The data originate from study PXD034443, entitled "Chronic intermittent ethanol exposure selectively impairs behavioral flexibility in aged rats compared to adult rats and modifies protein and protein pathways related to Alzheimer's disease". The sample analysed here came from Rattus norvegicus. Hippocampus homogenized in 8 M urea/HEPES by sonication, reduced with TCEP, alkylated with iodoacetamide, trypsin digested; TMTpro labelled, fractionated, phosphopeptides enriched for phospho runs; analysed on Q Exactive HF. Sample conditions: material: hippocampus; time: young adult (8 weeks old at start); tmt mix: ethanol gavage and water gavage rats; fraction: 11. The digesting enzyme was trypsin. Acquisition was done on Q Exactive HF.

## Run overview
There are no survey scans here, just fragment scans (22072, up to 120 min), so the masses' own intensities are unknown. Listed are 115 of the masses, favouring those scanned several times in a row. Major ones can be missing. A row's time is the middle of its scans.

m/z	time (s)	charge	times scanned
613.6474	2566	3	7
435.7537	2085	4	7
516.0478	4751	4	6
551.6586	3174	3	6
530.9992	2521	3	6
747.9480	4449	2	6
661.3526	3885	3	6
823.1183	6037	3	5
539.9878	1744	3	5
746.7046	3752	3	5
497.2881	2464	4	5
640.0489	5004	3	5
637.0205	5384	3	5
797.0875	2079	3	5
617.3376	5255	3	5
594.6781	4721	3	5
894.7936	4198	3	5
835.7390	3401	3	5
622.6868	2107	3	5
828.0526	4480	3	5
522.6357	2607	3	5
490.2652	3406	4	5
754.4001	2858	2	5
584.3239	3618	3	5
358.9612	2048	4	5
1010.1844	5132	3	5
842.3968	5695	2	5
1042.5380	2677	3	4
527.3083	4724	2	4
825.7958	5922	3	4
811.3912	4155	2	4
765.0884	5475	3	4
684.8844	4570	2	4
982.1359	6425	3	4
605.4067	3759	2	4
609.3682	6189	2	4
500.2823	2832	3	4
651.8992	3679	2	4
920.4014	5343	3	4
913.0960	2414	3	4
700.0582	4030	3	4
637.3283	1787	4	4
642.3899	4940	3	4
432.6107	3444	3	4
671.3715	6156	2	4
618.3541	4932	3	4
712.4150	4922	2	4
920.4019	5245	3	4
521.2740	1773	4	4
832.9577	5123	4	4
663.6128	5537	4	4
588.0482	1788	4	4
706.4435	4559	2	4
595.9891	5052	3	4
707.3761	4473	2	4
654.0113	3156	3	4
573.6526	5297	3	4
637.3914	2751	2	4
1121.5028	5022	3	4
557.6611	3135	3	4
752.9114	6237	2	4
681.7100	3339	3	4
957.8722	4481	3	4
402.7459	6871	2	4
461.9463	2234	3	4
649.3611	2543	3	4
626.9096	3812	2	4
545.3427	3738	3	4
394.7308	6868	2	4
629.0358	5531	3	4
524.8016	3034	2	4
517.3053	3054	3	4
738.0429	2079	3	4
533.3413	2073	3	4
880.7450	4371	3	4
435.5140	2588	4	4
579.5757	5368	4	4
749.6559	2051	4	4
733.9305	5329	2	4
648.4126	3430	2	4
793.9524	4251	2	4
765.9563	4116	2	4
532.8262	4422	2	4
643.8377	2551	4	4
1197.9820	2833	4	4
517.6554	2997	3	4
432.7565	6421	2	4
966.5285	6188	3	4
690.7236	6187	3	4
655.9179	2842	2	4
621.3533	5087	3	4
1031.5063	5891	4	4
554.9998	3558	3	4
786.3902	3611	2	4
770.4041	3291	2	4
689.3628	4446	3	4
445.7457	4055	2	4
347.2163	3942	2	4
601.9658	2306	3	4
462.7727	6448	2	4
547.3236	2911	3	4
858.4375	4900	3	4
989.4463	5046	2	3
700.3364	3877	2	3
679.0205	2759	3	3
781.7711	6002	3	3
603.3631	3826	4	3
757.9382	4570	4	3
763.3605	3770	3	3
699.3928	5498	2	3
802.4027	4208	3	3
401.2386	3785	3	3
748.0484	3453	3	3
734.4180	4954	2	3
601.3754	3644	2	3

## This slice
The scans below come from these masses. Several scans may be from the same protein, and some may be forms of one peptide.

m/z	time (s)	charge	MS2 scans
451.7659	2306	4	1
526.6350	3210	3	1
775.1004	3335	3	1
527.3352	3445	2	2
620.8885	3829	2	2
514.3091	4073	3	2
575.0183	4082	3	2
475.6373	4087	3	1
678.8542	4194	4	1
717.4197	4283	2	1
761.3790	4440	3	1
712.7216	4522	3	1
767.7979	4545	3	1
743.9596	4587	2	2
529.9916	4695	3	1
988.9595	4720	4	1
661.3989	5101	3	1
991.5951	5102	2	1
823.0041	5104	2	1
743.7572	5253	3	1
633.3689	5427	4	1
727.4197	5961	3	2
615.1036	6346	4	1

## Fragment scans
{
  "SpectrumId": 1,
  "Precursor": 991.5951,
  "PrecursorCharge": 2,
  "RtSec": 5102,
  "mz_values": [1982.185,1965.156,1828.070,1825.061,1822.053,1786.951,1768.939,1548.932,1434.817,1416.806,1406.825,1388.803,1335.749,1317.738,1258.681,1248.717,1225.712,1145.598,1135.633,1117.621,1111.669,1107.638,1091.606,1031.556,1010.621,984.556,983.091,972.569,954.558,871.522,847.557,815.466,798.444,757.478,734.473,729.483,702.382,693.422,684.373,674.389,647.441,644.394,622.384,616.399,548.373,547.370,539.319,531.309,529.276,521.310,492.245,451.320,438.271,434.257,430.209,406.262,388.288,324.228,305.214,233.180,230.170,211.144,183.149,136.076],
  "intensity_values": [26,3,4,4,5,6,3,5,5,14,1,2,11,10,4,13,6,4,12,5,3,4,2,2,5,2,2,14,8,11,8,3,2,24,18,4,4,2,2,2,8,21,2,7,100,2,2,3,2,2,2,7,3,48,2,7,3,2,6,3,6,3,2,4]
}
Call: (tmtpro)-EPLINTYISVPK(tmtpro)
Reliability: 0.99
Source protein: Trafficking protein particle complex subunit 5 (Trappc5, B0BNE3)
Fragment ions: 136.076 (immonium Y); 183.149 (internal-PL-CO); 211.144 (internal-PL); 305.214 (whole tag); 324.228 (internal-PLI); 406.262 (a(1)); 434.257 (b(1)); 438.271 (internal-PLIN); 451.320 (y(1)); 492.245 (internal-INTY); 531.309 (b(2)); 539.319 (internal-PLINT); 548.373 (y(2)); 616.399 (a(3)); 644.394 (b(3)); 647.441 (y(3)); 702.382 (internal-PLINTY); 729.483 (a(4)); 734.473 (y(4)); 757.478 (b(4)); 847.557 (y(5)); 871.522 (b(5)); 954.558 (b(6)-H2O); 972.569 (b(6)); 983.091 (prec-NH3 2+); 1010.621 (y(6)); 1107.638 (a(7)); 1111.669 (y(7)); 1117.621 (b(7)-H2O); 1135.633 (b(7)); 1225.712 (y(8)); 1248.717 (b(8)); 1317.738 (b(9)-H2O); 1335.749 (b(9)); 1406.825 (a(10)); 1416.806 (b(10)-H2O); 1434.817 (b(10)); 1548.932 (y(11)); 1982.185 (prec)

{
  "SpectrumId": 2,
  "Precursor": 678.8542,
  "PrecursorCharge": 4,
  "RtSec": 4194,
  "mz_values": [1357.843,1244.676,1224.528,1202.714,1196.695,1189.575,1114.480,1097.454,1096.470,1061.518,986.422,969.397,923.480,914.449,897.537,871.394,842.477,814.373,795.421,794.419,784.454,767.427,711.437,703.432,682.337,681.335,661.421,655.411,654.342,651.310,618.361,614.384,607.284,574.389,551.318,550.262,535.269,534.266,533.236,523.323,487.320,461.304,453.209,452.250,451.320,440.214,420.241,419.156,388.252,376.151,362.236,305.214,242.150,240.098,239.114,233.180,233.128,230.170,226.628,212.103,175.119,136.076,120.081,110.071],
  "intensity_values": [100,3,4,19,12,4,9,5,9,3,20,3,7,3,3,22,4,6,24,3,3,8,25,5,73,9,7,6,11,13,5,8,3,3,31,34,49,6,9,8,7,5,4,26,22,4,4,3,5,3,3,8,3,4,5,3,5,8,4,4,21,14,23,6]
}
Call: (tmtpro)-M(ox)VMPGGIDVHTHFQMPYK(tmtpro)
Reliability: 0.90
Source protein: Dihydropyrimidinase-related protein 3 (Dpysl3, Q62952)
Fragment ions: 110.071 (immonium H); 120.081 (immonium F); 136.076 (immonium Y); 212.103 (internal-PGG); 305.214 (whole tag); 440.214 (internal-PGGID); 451.320 (y(1)); 452.250 (b(1)); 453.209 (internal-DVHT); 487.320 (b(2)-CH4SO); 523.323 (a(2)); 551.318 (b(2)); 614.384 (y(2)); 618.361 (b(3)-CH4SO); 711.437 (y(3)); 842.477 (y(4))

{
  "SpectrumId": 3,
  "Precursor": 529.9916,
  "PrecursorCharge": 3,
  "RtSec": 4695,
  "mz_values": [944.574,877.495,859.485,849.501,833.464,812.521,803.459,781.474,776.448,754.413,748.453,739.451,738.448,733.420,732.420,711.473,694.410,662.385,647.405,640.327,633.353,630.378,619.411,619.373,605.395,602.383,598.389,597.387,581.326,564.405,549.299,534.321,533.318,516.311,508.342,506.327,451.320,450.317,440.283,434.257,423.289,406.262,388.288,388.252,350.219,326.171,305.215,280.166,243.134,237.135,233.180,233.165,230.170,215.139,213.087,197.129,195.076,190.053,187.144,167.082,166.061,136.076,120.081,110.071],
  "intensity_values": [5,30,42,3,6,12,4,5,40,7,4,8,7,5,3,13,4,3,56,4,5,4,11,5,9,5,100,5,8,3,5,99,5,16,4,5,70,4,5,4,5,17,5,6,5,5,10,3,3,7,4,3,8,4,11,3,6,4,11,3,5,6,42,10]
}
Call: (tmtpro)-TQIETLFK(tmtpro)
Reliability: 0.99
Source protein: Creatine kinase B-type (Ckb, P07335)
Fragment ions: 120.081 (immonium F); 187.144 (internal-TL-CO); 197.129 (internal-TL-H2O); 215.139 (internal-TL); 243.134 (internal-IE); 305.215 (whole tag); 406.262 (b(1)); 451.320 (y(1)); 506.327 (a(2)); 516.311 (b(2)-H2O); 534.321 (b(2)); 598.389 (y(2)); 619.411 (a(3)); 630.378 (b(3)-NH3); 647.405 (b(3)); 711.473 (y(3)); 748.453 (a(4)); 776.448 (b(4)); 812.521 (y(4)); 849.501 (a(5)); 859.485 (b(5)-H2O); 877.495 (b(5))

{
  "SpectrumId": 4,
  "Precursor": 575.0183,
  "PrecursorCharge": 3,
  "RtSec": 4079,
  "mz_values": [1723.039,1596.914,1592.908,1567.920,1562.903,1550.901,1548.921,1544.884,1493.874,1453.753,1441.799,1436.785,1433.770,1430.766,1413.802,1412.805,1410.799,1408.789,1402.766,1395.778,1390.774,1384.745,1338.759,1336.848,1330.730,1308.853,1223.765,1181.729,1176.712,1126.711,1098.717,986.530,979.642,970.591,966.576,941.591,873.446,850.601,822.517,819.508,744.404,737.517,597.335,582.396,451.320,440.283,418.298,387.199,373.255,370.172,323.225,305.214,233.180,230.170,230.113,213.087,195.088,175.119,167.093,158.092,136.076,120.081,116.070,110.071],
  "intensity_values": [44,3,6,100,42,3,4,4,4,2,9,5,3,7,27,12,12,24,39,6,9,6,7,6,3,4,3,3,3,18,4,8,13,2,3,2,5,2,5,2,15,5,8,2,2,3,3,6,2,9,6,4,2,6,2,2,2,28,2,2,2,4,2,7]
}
Call: (tmtpro)-K(tmtpro)IEFPLPDR
Reliability: 0.99
Source protein: 26S proteasome regulatory subunit 6B (Psmc4, Q63570)
Fragment ions: 120.081 (immonium F); 158.092 (y(1)-NH3); 175.119 (y(1)); 305.214 (whole tag); 370.172 (y(3)-NH3); 387.199 (y(3)); 597.335 (y(5)); 737.517 (b(1)); 744.404 (y(6)); 850.601 (b(2)); 873.446 (y(7)); 979.642 (b(3)); 986.530 (y(8)); 1098.717 (a(4)); 1126.711 (b(4)); 1223.765 (b(5)); 1308.853 (a(6)); 1336.848 (b(6)); 1548.921 (b(8)); 1723.039 (prec)

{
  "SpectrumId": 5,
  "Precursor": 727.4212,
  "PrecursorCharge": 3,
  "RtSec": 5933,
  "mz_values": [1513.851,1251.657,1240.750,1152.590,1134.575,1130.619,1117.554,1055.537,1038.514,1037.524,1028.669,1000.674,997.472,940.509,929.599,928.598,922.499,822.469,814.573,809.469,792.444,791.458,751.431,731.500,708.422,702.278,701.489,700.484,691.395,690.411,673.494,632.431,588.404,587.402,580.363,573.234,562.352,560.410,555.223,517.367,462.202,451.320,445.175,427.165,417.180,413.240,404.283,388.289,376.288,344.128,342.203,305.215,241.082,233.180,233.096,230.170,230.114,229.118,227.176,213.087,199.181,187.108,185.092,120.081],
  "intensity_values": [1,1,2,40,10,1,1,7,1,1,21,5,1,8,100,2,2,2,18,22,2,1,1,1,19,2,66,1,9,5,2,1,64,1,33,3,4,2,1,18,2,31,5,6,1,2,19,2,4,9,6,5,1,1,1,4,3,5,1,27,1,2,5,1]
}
Call: (tmtpro)-VLALLDVPDMTQEK(tmtpro)
Reliability: 0.99
Source protein: Golgi-resident adenosine 3',5'-bisphosphate 3'-phosphatase (Bpnt2, D4AD37)
Fragment ions: 185.092 (internal-PD-CO); 199.181 (internal-LL-CO); 213.087 (internal-PD); 227.176 (internal-LL); 229.118 (internal-LD); 230.114 (internal-TQ); 233.096 (internal-MT); 305.215 (whole tag); 342.203 (internal-LLD); 344.128 (internal-PDM); 376.288 (a(1)); 404.283 (b(1)); 413.240 (internal-ALLD); 445.175 (internal-PDMT); 451.320 (y(1)); 517.367 (b(2)); 560.410 (a(3)); 562.352 (y(2)-H2O); 573.234 (internal-PDMTQ); 580.363 (y(2)); 588.404 (b(3)); 673.494 (a(4)); 690.411 (y(3)-H2O); 691.395 (y(3)-NH3); 701.489 (b(4)); 702.278 (internal-PDMTQE); 708.422 (y(3)); 791.458 (y(4)-H2O); 792.444 (y(4)-NH3); 809.469 (y(4)); 814.573 (b(5)); 922.499 (y(5)-H2O); 929.599 (b(6)); 940.509 (y(5)); 1000.674 (a(7)); 1028.669 (b(7)); 1037.524 (y(6)-H2O); 1038.514 (y(6)-NH3); 1055.537 (y(6)); 1134.575 (y(7)-H2O); 1152.590 (y(7)); 1240.750 (b(9)); 1251.657 (y(8))

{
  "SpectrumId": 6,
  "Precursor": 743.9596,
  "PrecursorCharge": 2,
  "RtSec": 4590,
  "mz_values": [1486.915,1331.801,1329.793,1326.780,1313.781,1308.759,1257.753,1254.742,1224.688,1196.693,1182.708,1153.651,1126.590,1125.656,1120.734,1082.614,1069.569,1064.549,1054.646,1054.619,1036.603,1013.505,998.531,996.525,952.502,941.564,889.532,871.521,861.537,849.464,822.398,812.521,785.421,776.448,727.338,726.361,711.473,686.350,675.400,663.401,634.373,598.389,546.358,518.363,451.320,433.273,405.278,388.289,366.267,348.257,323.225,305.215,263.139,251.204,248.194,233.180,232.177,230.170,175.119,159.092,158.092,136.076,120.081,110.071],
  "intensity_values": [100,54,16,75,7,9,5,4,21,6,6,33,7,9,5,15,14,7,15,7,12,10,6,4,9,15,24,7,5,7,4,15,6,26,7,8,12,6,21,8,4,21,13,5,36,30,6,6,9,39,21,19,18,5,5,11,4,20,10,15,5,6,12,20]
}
Relative to scan 3, the neutral mass is about 101.05 Da lighter. The peaks in common include that scan's y(1), y(2), y(3) and y(4). Shifted by that mass: scan 3's b(2) to 433.273 (b(1) here), b(3) to 546.358 (b(2) here), b(4) to 675.400 (b(3) here), b(5) to 776.448 (b(4) here).
Call: (tmtpro)-QIETLFK(tmtpro)
Reliability: 0.99
Source protein: Creatine kinase B-type (Ckb, P07335)
Fragment ions: 120.081 (immonium F); 305.215 (whole tag); 405.278 (a(1)); 433.273 (b(1)); 451.320 (y(1)); 518.363 (a(2)); 546.358 (b(2)); 598.389 (y(2)); 675.400 (b(3)); 711.473 (y(3)); 776.448 (b(4)); 812.521 (y(4)); 861.537 (a(5)); 871.521 (b(5)-H2O); 889.532 (b(5)); 941.564 (y(5)); 1036.603 (b(6)); 1054.646 (y(6)); 1486.915 (prec)

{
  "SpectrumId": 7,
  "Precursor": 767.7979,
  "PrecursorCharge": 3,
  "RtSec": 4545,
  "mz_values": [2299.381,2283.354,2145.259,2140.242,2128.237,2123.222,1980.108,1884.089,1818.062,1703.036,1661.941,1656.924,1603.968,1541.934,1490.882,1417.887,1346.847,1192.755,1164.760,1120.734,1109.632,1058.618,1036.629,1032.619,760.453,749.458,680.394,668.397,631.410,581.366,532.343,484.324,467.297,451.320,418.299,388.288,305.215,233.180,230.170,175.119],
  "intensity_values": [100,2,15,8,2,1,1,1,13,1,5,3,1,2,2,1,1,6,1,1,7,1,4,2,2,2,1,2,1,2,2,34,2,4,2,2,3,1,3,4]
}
Call: (tmtpro)-LNVEK(tmtpro)PNSIVDPLVR
Reliability: 0.99
Source protein: Phosphoinositide phospholipase C (Plcd3, A0ABK0LMR7)
Fragment ions: 175.119 (y(1)); 305.215 (whole tag); 418.299 (b(1)); 467.297 (y(4)-NH3); 484.324 (y(4)); 532.343 (b(2)); 631.410 (b(3)); 760.453 (b(4)); 1109.632 (y(10)); 1164.760 (a(5)); 1192.755 (b(5)); 1490.882 (b(8)); 1541.934 (y(11)); 1603.968 (b(9)); 1703.036 (b(10)); 1818.062 (b(11)); 1884.089 (y(14))

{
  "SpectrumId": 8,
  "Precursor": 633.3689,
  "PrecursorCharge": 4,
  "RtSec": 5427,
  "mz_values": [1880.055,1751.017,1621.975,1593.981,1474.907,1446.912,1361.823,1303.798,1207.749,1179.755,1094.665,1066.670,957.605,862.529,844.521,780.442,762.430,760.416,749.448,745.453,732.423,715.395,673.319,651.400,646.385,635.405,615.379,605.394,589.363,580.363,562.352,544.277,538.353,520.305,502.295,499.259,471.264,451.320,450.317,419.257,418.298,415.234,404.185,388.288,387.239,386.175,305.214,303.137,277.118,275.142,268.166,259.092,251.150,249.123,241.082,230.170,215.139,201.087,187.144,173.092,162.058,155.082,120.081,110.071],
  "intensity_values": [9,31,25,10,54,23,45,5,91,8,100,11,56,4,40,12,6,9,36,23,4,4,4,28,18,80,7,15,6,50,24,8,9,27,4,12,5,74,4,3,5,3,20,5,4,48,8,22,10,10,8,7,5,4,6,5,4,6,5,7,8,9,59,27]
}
Call: (tmtpro)-IGNGVVIHLPGLFEEAEK(tmtpro)
Reliability: 0.99
Source protein: Adenylosuccinate synthetase (Adss1, A0A8I6G9X7)
Fragment ions: 110.071 (immonium H); 120.081 (immonium F); 155.082 (internal-PG); 173.092 (internal-EA-CO); 201.087 (internal-EA); 241.082 (internal-EE-H2O); 249.123 (internal-FE-CO); 251.150 (internal-IH); 259.092 (internal-EE); 268.166 (internal-LPG); 277.118 (internal-FE); 305.214 (whole tag); 415.234 (internal-PGLF); 418.298 (b(1)); 451.320 (y(1)); 544.277 (internal-PGLFE); 562.352 (y(2)-H2O); 580.363 (y(2)); 589.363 (b(3)); 646.385 (b(4)); 651.400 (y(3)); 673.319 (internal-PGLFEE); 745.453 (b(5)); 762.430 (y(4)-H2O); 780.442 (y(4)); 844.521 (b(6)); 957.605 (b(7)); 1066.670 (a(8)); 1094.665 (b(8)); 1179.755 (a(9)); 1207.749 (b(9)); 1361.823 (b(11)); 1446.912 (a(12)); 1474.907 (b(12)); 1593.981 (a(13)); 1621.975 (b(13)); 1751.017 (b(14)); 1880.055 (b(15))

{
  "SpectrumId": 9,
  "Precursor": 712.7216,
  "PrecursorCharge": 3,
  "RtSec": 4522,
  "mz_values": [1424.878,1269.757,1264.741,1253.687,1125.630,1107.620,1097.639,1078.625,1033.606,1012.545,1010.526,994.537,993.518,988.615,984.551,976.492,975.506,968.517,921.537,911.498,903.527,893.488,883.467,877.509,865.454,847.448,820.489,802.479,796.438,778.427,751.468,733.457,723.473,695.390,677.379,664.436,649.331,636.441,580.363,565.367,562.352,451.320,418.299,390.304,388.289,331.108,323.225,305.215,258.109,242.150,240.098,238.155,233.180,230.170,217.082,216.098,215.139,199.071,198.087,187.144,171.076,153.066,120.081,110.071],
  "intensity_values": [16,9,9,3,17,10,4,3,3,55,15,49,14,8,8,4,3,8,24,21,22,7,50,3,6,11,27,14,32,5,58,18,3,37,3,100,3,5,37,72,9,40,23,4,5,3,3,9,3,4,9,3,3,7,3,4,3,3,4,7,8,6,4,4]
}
Call: (tmtpro)-LFVSC(cam)TIQSTDEK(tmtpro)
Reliability: 0.99
Source protein: Acyl-coenzyme A thioesterase THEM4 (Them4, Q566R0)
Fragment ions: 120.081 (immonium F); 187.144 (internal-TI-CO); 198.087 (internal-QS-H2O); 199.071 (internal-TD-H2O); 215.139 (internal-TI); 216.098 (internal-QS); 217.082 (internal-TD); 242.150 (internal-IQ); 305.215 (whole tag); 390.304 (a(1)); 418.299 (b(1)); 451.320 (y(1)); 562.352 (y(2)-H2O); 565.367 (b(2)); 580.363 (y(2)); 636.441 (a(3)); 664.436 (b(3)); 677.379 (y(3)-H2O); 695.390 (y(3)); 723.473 (a(4)); 733.457 (b(4)-H2O); 751.468 (b(4)); 778.427 (y(4)-H2O); 796.438 (y(4)); 865.454 (y(5)-H2O); 883.467 (y(5)); 893.488 (b(5)-H2O); 911.498 (b(5)); 984.551 (a(6)); 993.518 (y(6)-H2O); 994.537 (b(6)-H2O); 1012.545 (b(6)); 1097.639 (a(7)); 1107.620 (b(7)-H2O); 1125.630 (b(7)); 1253.687 (b(8))

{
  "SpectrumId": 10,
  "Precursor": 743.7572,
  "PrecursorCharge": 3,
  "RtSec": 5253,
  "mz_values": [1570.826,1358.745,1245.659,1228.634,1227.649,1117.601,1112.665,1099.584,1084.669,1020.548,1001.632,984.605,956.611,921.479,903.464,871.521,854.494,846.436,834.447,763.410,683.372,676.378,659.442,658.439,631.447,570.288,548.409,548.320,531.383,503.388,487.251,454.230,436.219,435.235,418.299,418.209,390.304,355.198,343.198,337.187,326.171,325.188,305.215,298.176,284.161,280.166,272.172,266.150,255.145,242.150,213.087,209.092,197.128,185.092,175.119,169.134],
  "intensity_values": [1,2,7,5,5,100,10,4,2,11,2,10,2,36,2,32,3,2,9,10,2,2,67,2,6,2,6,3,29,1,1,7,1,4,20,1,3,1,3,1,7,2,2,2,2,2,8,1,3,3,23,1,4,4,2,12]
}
Call: (tmtpro)-LLQPDLQPVSASQLYPR
Reliability: 0.99
Source protein: Dynactin subunit 4 (Dctn4, Q9QUR2)
Fragment ions: 169.134 (internal-PV-CO); 175.119 (y(1)); 185.092 (internal-PD-CO); 197.128 (internal-PV); 213.087 (internal-PD); 242.150 (internal-LQ); 255.145 (y(2)-NH3); 266.150 (y(4)-NH3 2+); 272.172 (y(2)); 284.161 (internal-PVS); 305.215 (whole tag); 325.188 (internal-QPV); 326.171 (internal-PDL); 355.198 (internal-PVSA); 390.304 (a(1)); 418.209 (y(3)-NH3); 418.299 (b(1)); 435.235 (y(3)); 454.230 (internal-LQPD); 503.388 (a(2)); 531.383 (b(2)); 548.320 (y(4)); 570.288 (internal-PVSASQ); 631.447 (a(3)); 659.442 (b(3)); 676.378 (y(5)); 763.410 (y(6)); 834.447 (y(7)); 854.494 (b(5)-NH3); 871.521 (b(5)); 903.464 (y(8)-H2O); 921.479 (y(8)); 956.611 (a(6)); 984.605 (b(6)); 1020.548 (y(9)); 1084.669 (a(7)); 1099.584 (y(10)-H2O); 1112.665 (b(7)); 1117.601 (y(10)); 1227.649 (y(11)-H2O); 1228.634 (y(11)-NH3); 1245.659 (y(11)); 1358.745 (y(12)); 1570.826 (y(14))

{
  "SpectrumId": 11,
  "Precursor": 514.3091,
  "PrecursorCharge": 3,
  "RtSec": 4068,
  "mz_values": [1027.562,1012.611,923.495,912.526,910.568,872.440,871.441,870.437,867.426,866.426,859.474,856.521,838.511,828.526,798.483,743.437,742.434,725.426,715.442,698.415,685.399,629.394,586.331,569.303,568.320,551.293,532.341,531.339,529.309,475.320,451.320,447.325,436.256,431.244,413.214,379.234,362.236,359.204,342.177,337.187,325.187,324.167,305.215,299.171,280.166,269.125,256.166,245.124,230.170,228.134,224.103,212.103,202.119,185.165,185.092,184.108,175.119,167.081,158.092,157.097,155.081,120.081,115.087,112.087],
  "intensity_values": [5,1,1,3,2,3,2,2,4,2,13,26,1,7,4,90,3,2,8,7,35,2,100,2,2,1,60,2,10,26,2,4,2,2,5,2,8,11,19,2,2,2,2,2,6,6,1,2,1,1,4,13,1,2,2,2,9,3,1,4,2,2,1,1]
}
Call: (tmtpro)-GLGPNLVGVAPSR
Reliability: 0.99
Source protein: Solute carrier family 25 member 33 (Slc25a33, B2RZ89)
Fragment ions: 112.087 (immonium R-NH3); 155.081 (internal-GP); 157.097 (internal-VG); 158.092 (y(1)-NH3); 167.081 (internal-PS-H2O); 175.119 (y(1)); 184.108 (internal-PN-CO); 185.092 (internal-PS); 212.103 (internal-PN); 228.134 (internal-NL); 245.124 (y(2)-NH3); 256.166 (internal-VGV); 269.125 (internal-GPN); 305.215 (whole tag); 325.187 (internal-PNL); 342.177 (y(3)-NH3); 359.204 (y(3)); 362.236 (b(1)); 413.214 (y(4)-NH3); 447.325 (a(2)); 475.320 (b(2)); 529.309 (y(5)); 532.341 (b(3)); 568.320 (y(6)-H2O); 569.303 (y(6)-NH3); 586.331 (y(6)); 629.394 (b(4)); 685.399 (y(7)); 715.442 (a(5)); 725.426 (b(5)-H2O); 743.437 (b(5)); 798.483 (y(8)); 828.526 (a(6)); 838.511 (b(6)-H2O); 856.521 (b(6)); 912.526 (y(9)); 1012.611 (b(8))

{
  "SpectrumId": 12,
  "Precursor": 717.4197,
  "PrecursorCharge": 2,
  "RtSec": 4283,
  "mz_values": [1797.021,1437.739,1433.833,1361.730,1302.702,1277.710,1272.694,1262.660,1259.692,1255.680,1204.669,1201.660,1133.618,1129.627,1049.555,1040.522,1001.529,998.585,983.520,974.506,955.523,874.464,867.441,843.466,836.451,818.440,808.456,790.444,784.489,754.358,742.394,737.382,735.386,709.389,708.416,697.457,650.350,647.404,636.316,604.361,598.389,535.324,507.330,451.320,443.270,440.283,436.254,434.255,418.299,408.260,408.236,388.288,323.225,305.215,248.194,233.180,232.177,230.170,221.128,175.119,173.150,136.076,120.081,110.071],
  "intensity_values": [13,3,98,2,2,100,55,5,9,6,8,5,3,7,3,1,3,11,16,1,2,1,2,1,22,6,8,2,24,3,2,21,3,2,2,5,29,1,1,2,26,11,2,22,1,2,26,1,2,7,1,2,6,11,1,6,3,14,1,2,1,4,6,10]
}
Call: (tmtpro)-MVDSVFK(tmtpro)
Reliability: 0.99
Source protein: RAS guanyl-releasing protein 1 (Rasgrp1, Q9R1K8)
Fragment ions: 120.081 (immonium F); 305.215 (whole tag); 408.260 (a(1)); 436.254 (b(1)); 451.320 (y(1)); 507.330 (a(2)); 535.324 (b(2)); 598.389 (y(2)); 650.350 (b(3)); 697.457 (y(3)); 708.416 (prec-H2O 2+); 709.389 (a(4)); 737.382 (b(4)); 784.489 (y(4)); 808.456 (a(5)); 818.440 (b(5)-H2O); 836.451 (b(5)); 955.523 (a(6)); 983.520 (b(6)); 998.585 (y(6)); 1433.833 (prec)

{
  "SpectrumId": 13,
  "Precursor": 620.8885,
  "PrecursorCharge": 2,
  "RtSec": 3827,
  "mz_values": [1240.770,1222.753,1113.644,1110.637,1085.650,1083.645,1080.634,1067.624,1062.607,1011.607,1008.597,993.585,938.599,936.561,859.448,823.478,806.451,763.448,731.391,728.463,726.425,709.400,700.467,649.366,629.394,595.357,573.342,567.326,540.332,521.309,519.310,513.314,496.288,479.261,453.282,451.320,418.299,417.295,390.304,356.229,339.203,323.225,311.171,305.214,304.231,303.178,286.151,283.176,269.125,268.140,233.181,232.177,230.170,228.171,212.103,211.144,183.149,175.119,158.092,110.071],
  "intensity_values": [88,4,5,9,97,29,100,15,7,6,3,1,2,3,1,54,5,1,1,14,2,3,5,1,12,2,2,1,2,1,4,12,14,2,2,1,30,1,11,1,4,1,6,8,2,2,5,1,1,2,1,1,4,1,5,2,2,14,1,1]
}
Call: (tmtpro)-LPNVPLQR
Reliability: 0.99
Source protein: Regulating synaptic membrane exocytosis protein 1 (Rims1, Q9JIR4)
Fragment ions: 158.092 (y(1)-NH3); 175.119 (y(1)); 286.151 (y(2)-NH3); 303.178 (y(2)); 305.214 (whole tag); 311.171 (internal-PNV); 339.203 (internal-PLQ); 390.304 (a(1)); 418.299 (b(1)); 496.288 (y(4)-NH3); 513.314 (y(4)); 521.309 (internal-PNVPL); 595.357 (y(5)-NH3); 629.394 (b(3)); 649.366 (internal-PNVPLQ); 700.467 (a(4)); 709.400 (y(6)-NH3); 726.425 (y(6)); 728.463 (b(4)); 806.451 (y(7)-NH3); 823.478 (y(7)); 938.599 (b(6)); 1240.770 (prec)

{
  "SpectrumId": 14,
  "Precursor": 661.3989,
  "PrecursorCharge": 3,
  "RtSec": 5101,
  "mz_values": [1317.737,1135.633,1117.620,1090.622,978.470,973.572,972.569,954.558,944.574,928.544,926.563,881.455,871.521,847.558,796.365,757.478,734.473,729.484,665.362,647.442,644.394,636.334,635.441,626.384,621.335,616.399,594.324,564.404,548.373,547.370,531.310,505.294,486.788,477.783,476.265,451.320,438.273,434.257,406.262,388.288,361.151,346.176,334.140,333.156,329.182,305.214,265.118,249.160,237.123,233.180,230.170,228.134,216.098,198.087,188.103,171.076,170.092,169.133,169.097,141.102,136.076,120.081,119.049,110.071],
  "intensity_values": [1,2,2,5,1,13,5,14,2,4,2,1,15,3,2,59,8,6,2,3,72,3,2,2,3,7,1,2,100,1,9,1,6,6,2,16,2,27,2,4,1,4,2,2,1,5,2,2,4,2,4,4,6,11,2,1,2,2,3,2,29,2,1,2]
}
The same neutral mass as scan 1, at another charge and at about the same time. The peaks in common include that scan's b(5), b(6), b(7), y(1), y(2), y(3), y(4) and y(5).
Call: (tmtpro)-EPLINTYISVPK(tmtpro)
Reliability: 0.99
Source protein: Trafficking protein particle complex subunit 5 (Trappc5, B0BNE3)
Fragment ions: 136.076 (immonium Y); 188.103 (internal-NT-CO); 198.087 (internal-NT-H2O); 216.098 (internal-NT); 228.134 (internal-IN); 237.123 (internal-TY-CO); 265.118 (internal-TY); 305.214 (whole tag); 329.182 (internal-INT); 406.262 (a(1)); 434.257 (b(1)); 438.273 (internal-PLIN); 451.320 (y(1)); 531.310 (b(2)); 548.373 (y(2)); 616.399 (a(3)); 626.384 (b(3)-H2O); 644.394 (b(3)); 647.442 (y(3)); 729.484 (a(4)); 734.473 (y(4)); 757.478 (b(4)); 847.558 (y(5)); 871.521 (b(5)); 944.574 (a(6)); 954.558 (b(6)-H2O); 972.569 (b(6)); 1117.620 (b(7)-H2O); 1135.633 (b(7)); 1317.737 (b(9)-H2O)

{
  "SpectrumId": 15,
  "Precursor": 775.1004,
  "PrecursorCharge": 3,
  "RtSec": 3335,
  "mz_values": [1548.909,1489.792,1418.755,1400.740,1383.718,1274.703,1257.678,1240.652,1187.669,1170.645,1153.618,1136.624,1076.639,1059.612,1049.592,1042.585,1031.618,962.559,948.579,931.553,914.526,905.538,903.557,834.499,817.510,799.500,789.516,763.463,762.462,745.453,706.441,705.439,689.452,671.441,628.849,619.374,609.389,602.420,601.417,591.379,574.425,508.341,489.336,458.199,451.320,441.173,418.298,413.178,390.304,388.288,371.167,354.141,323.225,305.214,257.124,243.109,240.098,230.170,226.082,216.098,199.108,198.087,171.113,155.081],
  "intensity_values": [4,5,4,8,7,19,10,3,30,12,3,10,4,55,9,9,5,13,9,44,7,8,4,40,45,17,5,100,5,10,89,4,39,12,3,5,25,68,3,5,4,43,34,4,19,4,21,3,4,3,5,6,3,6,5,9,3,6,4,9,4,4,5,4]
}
Call: (tmtpro)-LALSQNQQSSGAAGPTGK(tmtpro)
Reliability: 0.99
Source protein: Luc7-like protein (Luc7l3, D3ZFB2)
Fragment ions: 155.081 (internal-GP); 171.113 (internal-PT-CO); 198.087 (internal-SQ-H2O); 199.108 (internal-PT); 216.098 (internal-SQ); 243.109 (internal-QN); 257.124 (internal-QQ); 305.214 (whole tag); 371.167 (internal-QNQ); 390.304 (a(1)); 418.298 (b(1)); 451.320 (y(1)); 458.199 (internal-SQNQ); 489.336 (b(2)); 508.341 (y(2)); 574.425 (a(3)); 591.379 (y(3)-H2O); 602.420 (b(3)); 609.389 (y(3)); 671.441 (b(4)-H2O); 689.452 (b(4)); 706.441 (y(4)); 745.453 (y(5)-H2O); 763.463 (y(5)); 789.516 (a(5)); 799.500 (b(5)-H2O); 817.510 (b(5)); 834.499 (y(6)); 903.557 (a(6)); 905.538 (y(7)); 914.526 (b(6)-NH3); 931.553 (b(6)); 962.559 (y(8)); 1031.618 (a(7)); 1042.585 (b(7)-NH3); 1049.592 (y(9)); 1059.612 (b(7)); 1136.624 (y(10)); 1170.645 (b(8)-NH3); 1187.669 (b(8)); 1257.678 (b(9)-NH3); 1274.703 (b(9)); 1400.740 (b(11)-H2O); 1418.755 (b(11)); 1489.792 (b(12))

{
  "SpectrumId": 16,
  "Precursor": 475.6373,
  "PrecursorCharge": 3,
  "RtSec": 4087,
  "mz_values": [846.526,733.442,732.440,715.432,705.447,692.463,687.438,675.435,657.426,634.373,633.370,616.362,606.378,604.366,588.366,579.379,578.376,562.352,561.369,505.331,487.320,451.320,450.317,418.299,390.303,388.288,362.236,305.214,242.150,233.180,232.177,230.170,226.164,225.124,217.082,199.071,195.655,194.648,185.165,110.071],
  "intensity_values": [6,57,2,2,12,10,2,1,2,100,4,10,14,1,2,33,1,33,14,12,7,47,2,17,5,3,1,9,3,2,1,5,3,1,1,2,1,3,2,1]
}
Call: (tmtpro)-ISEVLQK(tmtpro)
Reliability: 0.99
Source protein: Cytoskeleton-associated protein 4 (Ckap4, D3ZH41)
Fragment ions: 199.071 (internal-SE-H2O); 217.082 (internal-SE); 226.164 (y(1) 2+); 242.150 (internal-LQ); 305.214 (whole tag); 390.303 (a(1)); 418.299 (b(1)); 451.320 (y(1)); 487.320 (b(2)-H2O); 505.331 (b(2)); 561.369 (y(2)-H2O); 562.352 (y(2)-NH3); 579.379 (y(2)); 606.378 (a(3)); 616.362 (b(3)-H2O); 634.373 (b(3)); 675.435 (y(3)-NH3); 692.463 (y(3)); 705.447 (a(4)); 715.432 (b(4)-H2O); 733.442 (b(4)); 846.526 (b(5))

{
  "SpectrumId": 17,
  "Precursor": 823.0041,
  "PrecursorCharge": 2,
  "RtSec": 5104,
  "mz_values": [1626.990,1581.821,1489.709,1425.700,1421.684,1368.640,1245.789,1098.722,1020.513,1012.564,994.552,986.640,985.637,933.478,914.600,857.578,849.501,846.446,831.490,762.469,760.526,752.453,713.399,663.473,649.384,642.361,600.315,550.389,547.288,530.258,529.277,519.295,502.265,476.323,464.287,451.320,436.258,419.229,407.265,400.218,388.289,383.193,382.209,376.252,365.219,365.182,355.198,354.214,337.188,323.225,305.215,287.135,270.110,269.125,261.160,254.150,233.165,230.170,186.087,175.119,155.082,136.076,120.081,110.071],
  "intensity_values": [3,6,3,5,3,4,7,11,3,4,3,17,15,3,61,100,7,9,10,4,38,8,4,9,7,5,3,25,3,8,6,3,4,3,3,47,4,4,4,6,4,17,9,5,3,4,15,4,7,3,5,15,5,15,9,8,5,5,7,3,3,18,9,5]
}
Call: QGTIFLAGPPLVK(tmtpro)
Reliability: 0.99
Source protein: Methylcrotonoyl-CoA carboxylase beta chain, mitochondrial (Mccc2, Q5XIT9)
Fragment ions: 120.081 (immonium F); 155.082 (internal-GP); 186.087 (b(2)); 233.165 (internal-IF-CO); 261.160 (internal-IF); 269.125 (b(3)-H2O); 270.110 (b(3)-NH3); 287.135 (b(3)); 305.215 (whole tag); 365.219 (internal-GPPL); 382.209 (b(4)-H2O); 383.193 (b(4)-NH3); 400.218 (b(4)); 407.265 (internal-PPLV); 419.229 (internal-GTIF); 451.320 (y(1)); 519.295 (a(5)); 529.277 (b(5)-H2O); 530.258 (b(5)-NH3); 547.288 (b(5)); 550.389 (y(2)); 642.361 (b(6)-H2O); 663.473 (y(3)); 713.399 (b(7)-H2O); 760.526 (y(4)); 857.578 (y(5)); 914.600 (y(6)); 985.637 (y(7)); 986.640 (y(7) isotope); 1098.722 (y(8)); 1245.789 (y(9))

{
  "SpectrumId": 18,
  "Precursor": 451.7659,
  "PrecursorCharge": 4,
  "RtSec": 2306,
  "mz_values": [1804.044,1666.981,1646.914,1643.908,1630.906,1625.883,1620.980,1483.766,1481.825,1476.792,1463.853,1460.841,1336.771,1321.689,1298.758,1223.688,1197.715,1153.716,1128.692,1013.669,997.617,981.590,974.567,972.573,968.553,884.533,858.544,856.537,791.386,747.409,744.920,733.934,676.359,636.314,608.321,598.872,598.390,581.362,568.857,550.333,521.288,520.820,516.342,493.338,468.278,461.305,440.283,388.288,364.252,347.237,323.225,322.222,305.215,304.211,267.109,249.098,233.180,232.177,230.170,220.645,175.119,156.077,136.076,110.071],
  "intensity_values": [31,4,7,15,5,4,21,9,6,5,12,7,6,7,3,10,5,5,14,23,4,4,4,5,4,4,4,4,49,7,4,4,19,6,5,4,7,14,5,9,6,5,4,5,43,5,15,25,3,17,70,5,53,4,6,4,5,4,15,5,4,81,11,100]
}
Call: (tmtpro)-NGAEDIK(tmtpro)RHR
Reliability: 0.85
Source protein: Protein kinase, X-linked (Prkx, Q5BK52)
Fragment ions: 110.071 (immonium H); 175.119 (y(1)); 305.215 (whole tag); 468.278 (y(3)); 676.359 (b(4)); 791.386 (b(5)); 1013.669 (y(5)); 1128.692 (y(6)); 1336.771 (b(7)); 1804.044 (prec)

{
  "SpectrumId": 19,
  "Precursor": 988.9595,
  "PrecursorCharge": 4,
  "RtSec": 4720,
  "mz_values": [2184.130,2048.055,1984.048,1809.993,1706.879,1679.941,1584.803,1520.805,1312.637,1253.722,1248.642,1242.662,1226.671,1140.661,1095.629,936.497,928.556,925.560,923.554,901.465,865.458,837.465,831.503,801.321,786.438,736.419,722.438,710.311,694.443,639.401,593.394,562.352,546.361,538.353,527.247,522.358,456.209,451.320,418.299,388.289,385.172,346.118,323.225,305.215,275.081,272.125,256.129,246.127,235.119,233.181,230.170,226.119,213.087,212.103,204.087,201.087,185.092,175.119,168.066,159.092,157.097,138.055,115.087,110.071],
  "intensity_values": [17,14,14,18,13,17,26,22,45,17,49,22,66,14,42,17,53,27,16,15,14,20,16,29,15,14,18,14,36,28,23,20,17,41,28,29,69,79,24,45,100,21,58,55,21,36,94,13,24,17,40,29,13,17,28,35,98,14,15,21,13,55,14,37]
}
Call: (ac)-AAAEAANC(cam)IMEVSC(cam)GQAESSEK(tmtpro)PNAEDM(ox)TSK(tmtpro)
Reliability: 0.90
Source protein: Protein arginine N-methyltransferase 1 (Prmt1, Q63009)
Fragment ions: 157.097 (a(2)); 185.092 (b(2)); 256.129 (b(3)); 272.125 (internal-AAE); 305.215 (whole tag); 346.118 (internal-ANC(cam)); 385.172 (b(4)); 451.320 (y(1)); 456.209 (b(5)); 527.247 (b(6)); 538.353 (y(2)); 639.401 (y(3)); 722.438 (y(4)-CH4SO); 736.419 (internal-SSEK(tmtpro)); 786.438 (y(4)); 801.321 (b(8)); 837.465 (y(5)-CH4SO); 901.465 (y(5)); 1248.642 (y(9)-CH4SO); 1312.637 (y(9)); 1809.993 (y(11)-CH4SO); 1984.048 (y(13)-CH4SO); 2048.055 (y(13)); 2184.130 (y(15)-CH4SO)

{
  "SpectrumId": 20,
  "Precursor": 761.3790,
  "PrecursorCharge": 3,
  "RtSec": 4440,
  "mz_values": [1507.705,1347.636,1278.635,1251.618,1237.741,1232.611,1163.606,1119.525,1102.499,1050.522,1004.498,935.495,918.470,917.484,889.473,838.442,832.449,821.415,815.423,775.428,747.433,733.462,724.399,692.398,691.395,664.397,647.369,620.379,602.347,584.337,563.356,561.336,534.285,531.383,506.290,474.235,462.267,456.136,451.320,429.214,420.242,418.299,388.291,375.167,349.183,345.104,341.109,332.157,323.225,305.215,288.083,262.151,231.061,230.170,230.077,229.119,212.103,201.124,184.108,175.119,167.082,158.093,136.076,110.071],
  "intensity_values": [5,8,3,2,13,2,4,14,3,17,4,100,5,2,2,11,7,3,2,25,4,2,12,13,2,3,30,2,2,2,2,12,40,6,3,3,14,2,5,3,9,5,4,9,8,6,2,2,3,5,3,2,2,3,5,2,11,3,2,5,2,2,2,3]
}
Call: (tmtpro)-DNLQGGDDLDPNYVLSSR
Reliability: 0.99
Source protein: Creatine kinase B-type (Ckb, P07335)
Fragment ions: 136.076 (immonium Y); 158.093 (y(1)-NH3); 175.119 (y(1)); 184.108 (internal-PN-CO); 201.124 (internal-LS); 212.103 (internal-PN); 229.119 (internal-DL); 230.077 (internal-GGD); 231.061 (internal-DD); 262.151 (y(2)); 288.083 (internal-GDD); 305.215 (whole tag); 332.157 (y(3)-NH3); 345.104 (internal-GGDD); 349.183 (y(3)); 375.167 (internal-PNY); 420.242 (b(1)); 462.267 (y(4)); 474.235 (internal-PNYV); 506.290 (a(2)); 534.285 (b(2)); 561.336 (y(5)); 647.369 (b(3)); 724.399 (y(6)); 747.433 (a(4)); 775.428 (b(4)); 815.423 (b(5)-NH3); 821.415 (y(7)-NH3); 832.449 (b(5)); 838.442 (y(7)); 889.473 (b(6)); 917.484 (y(8)-H2O); 918.470 (y(8)-NH3); 935.495 (y(8)); 1004.498 (b(7)); 1050.522 (y(9)); 1102.499 (b(8)-NH3); 1119.525 (b(8)); 1163.606 (y(10)); 1232.611 (b(9)); 1278.635 (y(11)); 1347.636 (b(10)); 1507.705 (y(14))

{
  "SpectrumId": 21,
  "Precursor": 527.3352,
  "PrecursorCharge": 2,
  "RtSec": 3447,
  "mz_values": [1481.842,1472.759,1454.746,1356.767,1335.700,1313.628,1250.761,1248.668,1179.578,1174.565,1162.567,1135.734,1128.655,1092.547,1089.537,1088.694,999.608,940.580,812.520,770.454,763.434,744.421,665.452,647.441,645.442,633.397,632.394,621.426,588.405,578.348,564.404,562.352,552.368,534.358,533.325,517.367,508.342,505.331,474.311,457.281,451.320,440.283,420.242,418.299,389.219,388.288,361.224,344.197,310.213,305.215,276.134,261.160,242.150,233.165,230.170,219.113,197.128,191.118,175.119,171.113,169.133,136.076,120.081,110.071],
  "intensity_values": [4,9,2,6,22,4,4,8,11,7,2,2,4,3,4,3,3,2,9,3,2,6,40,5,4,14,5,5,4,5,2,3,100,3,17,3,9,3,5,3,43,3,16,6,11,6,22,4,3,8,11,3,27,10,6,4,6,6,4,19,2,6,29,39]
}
Call: LGAFITK(tmtpro)
Reliability: 0.99
Source protein: Regulating synaptic membrane exocytosis protein 1 (Rims1, Q9JIR4)
Fragment ions: 120.081 (immonium F); 171.113 (b(2)); 191.118 (internal-AF-CO); 219.113 (internal-AF); 233.165 (internal-FI-CO); 242.150 (b(3)); 261.160 (internal-FI); 276.134 (internal-GAF); 305.215 (whole tag); 361.224 (a(4)); 389.219 (b(4)); 451.320 (y(1)); 534.358 (y(2)-H2O); 552.368 (y(2)); 647.441 (y(3)-H2O); 665.452 (y(3)); 812.520 (y(4)); 940.580 (y(6))

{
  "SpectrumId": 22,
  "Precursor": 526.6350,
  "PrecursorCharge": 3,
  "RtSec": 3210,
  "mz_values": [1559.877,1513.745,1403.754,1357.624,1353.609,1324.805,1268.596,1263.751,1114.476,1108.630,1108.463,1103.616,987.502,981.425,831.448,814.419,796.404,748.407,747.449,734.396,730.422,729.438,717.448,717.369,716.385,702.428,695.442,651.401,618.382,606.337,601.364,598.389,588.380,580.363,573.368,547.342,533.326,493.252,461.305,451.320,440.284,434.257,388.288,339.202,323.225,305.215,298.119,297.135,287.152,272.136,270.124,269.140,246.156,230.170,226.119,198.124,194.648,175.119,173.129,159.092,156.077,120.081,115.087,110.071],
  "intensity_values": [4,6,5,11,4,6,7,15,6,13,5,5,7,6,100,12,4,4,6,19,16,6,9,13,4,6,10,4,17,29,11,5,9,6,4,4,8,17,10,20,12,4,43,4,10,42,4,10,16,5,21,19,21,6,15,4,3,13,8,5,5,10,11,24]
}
Call: QWK(tmtpro)PQLGFNR
Reliability: 0.99
Source protein: 5'-3' exoribonuclease (Xrn2, A6K799)
Fragment ions: 120.081 (immonium F); 159.092 (immonium W); 175.119 (y(1)); 272.136 (y(2)-NH3); 287.152 (a(2)); 297.135 (b(2)-H2O); 298.119 (b(2)-NH3); 305.215 (whole tag); 339.202 (internal-PQL); 493.252 (y(4)); 606.337 (y(5)); 717.369 (y(6)-NH3); 729.438 (b(3)-H2O); 730.422 (b(3)-NH3); 734.396 (y(6)); 747.449 (b(3)); 814.419 (y(7)-NH3); 831.448 (y(7)); 1263.751 (y(8))

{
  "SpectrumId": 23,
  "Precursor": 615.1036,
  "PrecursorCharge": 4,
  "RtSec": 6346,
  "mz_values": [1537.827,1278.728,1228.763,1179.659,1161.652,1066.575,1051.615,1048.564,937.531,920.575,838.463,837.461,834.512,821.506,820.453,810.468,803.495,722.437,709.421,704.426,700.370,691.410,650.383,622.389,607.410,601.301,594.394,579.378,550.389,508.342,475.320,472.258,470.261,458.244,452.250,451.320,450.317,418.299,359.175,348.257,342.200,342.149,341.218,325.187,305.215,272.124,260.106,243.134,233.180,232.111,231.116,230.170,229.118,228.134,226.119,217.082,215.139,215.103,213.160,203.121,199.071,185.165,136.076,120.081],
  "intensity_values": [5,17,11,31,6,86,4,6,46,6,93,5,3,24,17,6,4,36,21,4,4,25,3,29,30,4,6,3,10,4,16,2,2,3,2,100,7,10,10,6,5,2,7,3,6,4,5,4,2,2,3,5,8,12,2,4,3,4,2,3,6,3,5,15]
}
Call: (tmtpro)-LGFSEVELVQMVVDGVK(tmtpro)
Reliability: 0.99
Source protein: Creatine kinase B-type (Ckb, P07335)
Fragment ions: 120.081 (immonium F); 185.165 (internal-LV-CO); 199.071 (internal-SE-H2O); 203.121 (internal-MV-CO); 213.160 (internal-LV); 215.103 (internal-VD); 215.139 (internal-EL-CO); 217.082 (internal-SE); 228.134 (internal-VQ); 229.118 (internal-EV); 231.116 (internal-MV); 232.111 (internal-QM-CO); 243.134 (internal-EL); 260.106 (internal-QM); 272.124 (internal-VDG); 305.215 (whole tag); 341.218 (internal-LVQ); 342.200 (internal-VEL); 359.175 (internal-VQM); 418.299 (b(1)); 451.320 (y(1)); 458.244 (internal-VQMV); 470.261 (internal-ELVQ); 472.258 (internal-LVQM); 475.320 (b(2)); 550.389 (y(2)); 594.394 (a(3)); 607.410 (y(3)); 622.389 (b(3)); 691.410 (b(4)-H2O); 704.426 (y(4)-H2O); 709.421 (b(4)); 722.437 (y(4)); 803.495 (y(5)-H2O); 810.468 (y(12) 2+); 820.453 (b(5)-H2O); 821.506 (y(5)); 838.463 (b(5)); 920.575 (y(6)); 937.531 (b(6)); 1048.564 (b(7)-H2O); 1051.615 (y(7)); 1066.575 (b(7)); 1161.652 (b(8)-H2O); 1179.659 (b(8)); 1278.728 (b(9)); 1537.827 (b(11))

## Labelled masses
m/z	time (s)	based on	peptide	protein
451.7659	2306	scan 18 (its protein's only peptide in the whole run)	(tmtpro)-NGAEDIK(tmtpro)RHR	Prkx (rests on one peptide)
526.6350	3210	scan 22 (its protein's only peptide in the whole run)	QWK(tmtpro)PQLGFNR	Xrn2 (rests on one peptide)
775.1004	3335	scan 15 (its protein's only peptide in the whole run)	(tmtpro)-LALSQNQQSSGAAGPTGK(tmtpro)	Luc7l3 (rests on one peptide)
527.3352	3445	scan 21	LGAFITK(tmtpro)	Rims1
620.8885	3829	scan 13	(tmtpro)-LPNVPLQR	Rims1
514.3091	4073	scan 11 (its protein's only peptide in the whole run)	(tmtpro)-GLGPNLVGVAPSR	Slc25a33 (rests on one peptide)
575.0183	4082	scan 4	(tmtpro)-K(tmtpro)IEFPLPDR	Psmc4
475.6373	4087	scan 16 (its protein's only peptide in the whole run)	(tmtpro)-ISEVLQK(tmtpro)	Ckap4 (rests on one peptide)
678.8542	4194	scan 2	(tmtpro)-M(ox)VMPGGIDVHTHFQMPYK(tmtpro)	Dpysl3
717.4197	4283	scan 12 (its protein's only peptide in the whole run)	(tmtpro)-MVDSVFK(tmtpro)	Rasgrp1 (rests on one peptide)
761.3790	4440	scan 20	(tmtpro)-DNLQGGDDLDPNYVLSSR	Ckb
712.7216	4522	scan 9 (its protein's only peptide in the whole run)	(tmtpro)-LFVSC(cam)TIQSTDEK(tmtpro)	Them4 (rests on one peptide)
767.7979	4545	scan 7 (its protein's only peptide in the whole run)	(tmtpro)-LNVEK(tmtpro)PNSIVDPLVR	Plcd3 (rests on one peptide)
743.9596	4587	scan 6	(tmtpro)-QIETLFK(tmtpro)	Ckb
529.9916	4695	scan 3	(tmtpro)-TQIETLFK(tmtpro)	Ckb
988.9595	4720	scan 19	(ac)-AAAEAANC(cam)IMEVSC(cam)GQAESSEK(tmtpro)PNAEDM(ox)TSK(tmtpro)	Prmt1
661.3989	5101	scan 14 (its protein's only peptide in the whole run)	(tmtpro)-EPLINTYISVPK(tmtpro)	Trappc5 (rests on one peptide)
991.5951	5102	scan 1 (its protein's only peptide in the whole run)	(tmtpro)-EPLINTYISVPK(tmtpro)	Trappc5 (rests on one peptide)
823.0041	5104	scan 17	QGTIFLAGPPLVK(tmtpro)	Mccc2
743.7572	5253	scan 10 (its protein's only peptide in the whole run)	(tmtpro)-LLQPDLQPVSASQLYPR	Dctn4 (rests on one peptide)
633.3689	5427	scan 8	(tmtpro)-IGNGVVIHLPGLFEEAEK(tmtpro)	Adss1
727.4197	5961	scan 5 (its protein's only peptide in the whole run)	(tmtpro)-VLALLDVPDMTQEK(tmtpro)	Bpnt2 (rests on one peptide)
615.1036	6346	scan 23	(tmtpro)-LGFSEVELVQMVVDGVK(tmtpro)	Ckb

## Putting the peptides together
- Scans 3, 6, 20 and 23: 4 peptides of Creatine kinase B-type (Ckb, P07335). These scans cover residues 113-130, 258-265 and 342-358 of its 381 residues.
- Scans 13 and 21: 2 peptides of Regulating synaptic membrane exocytosis protein 1 (Rims1, Q9JIR4). These scans cover residues 645-651 and 983-990 of its 1615 residues.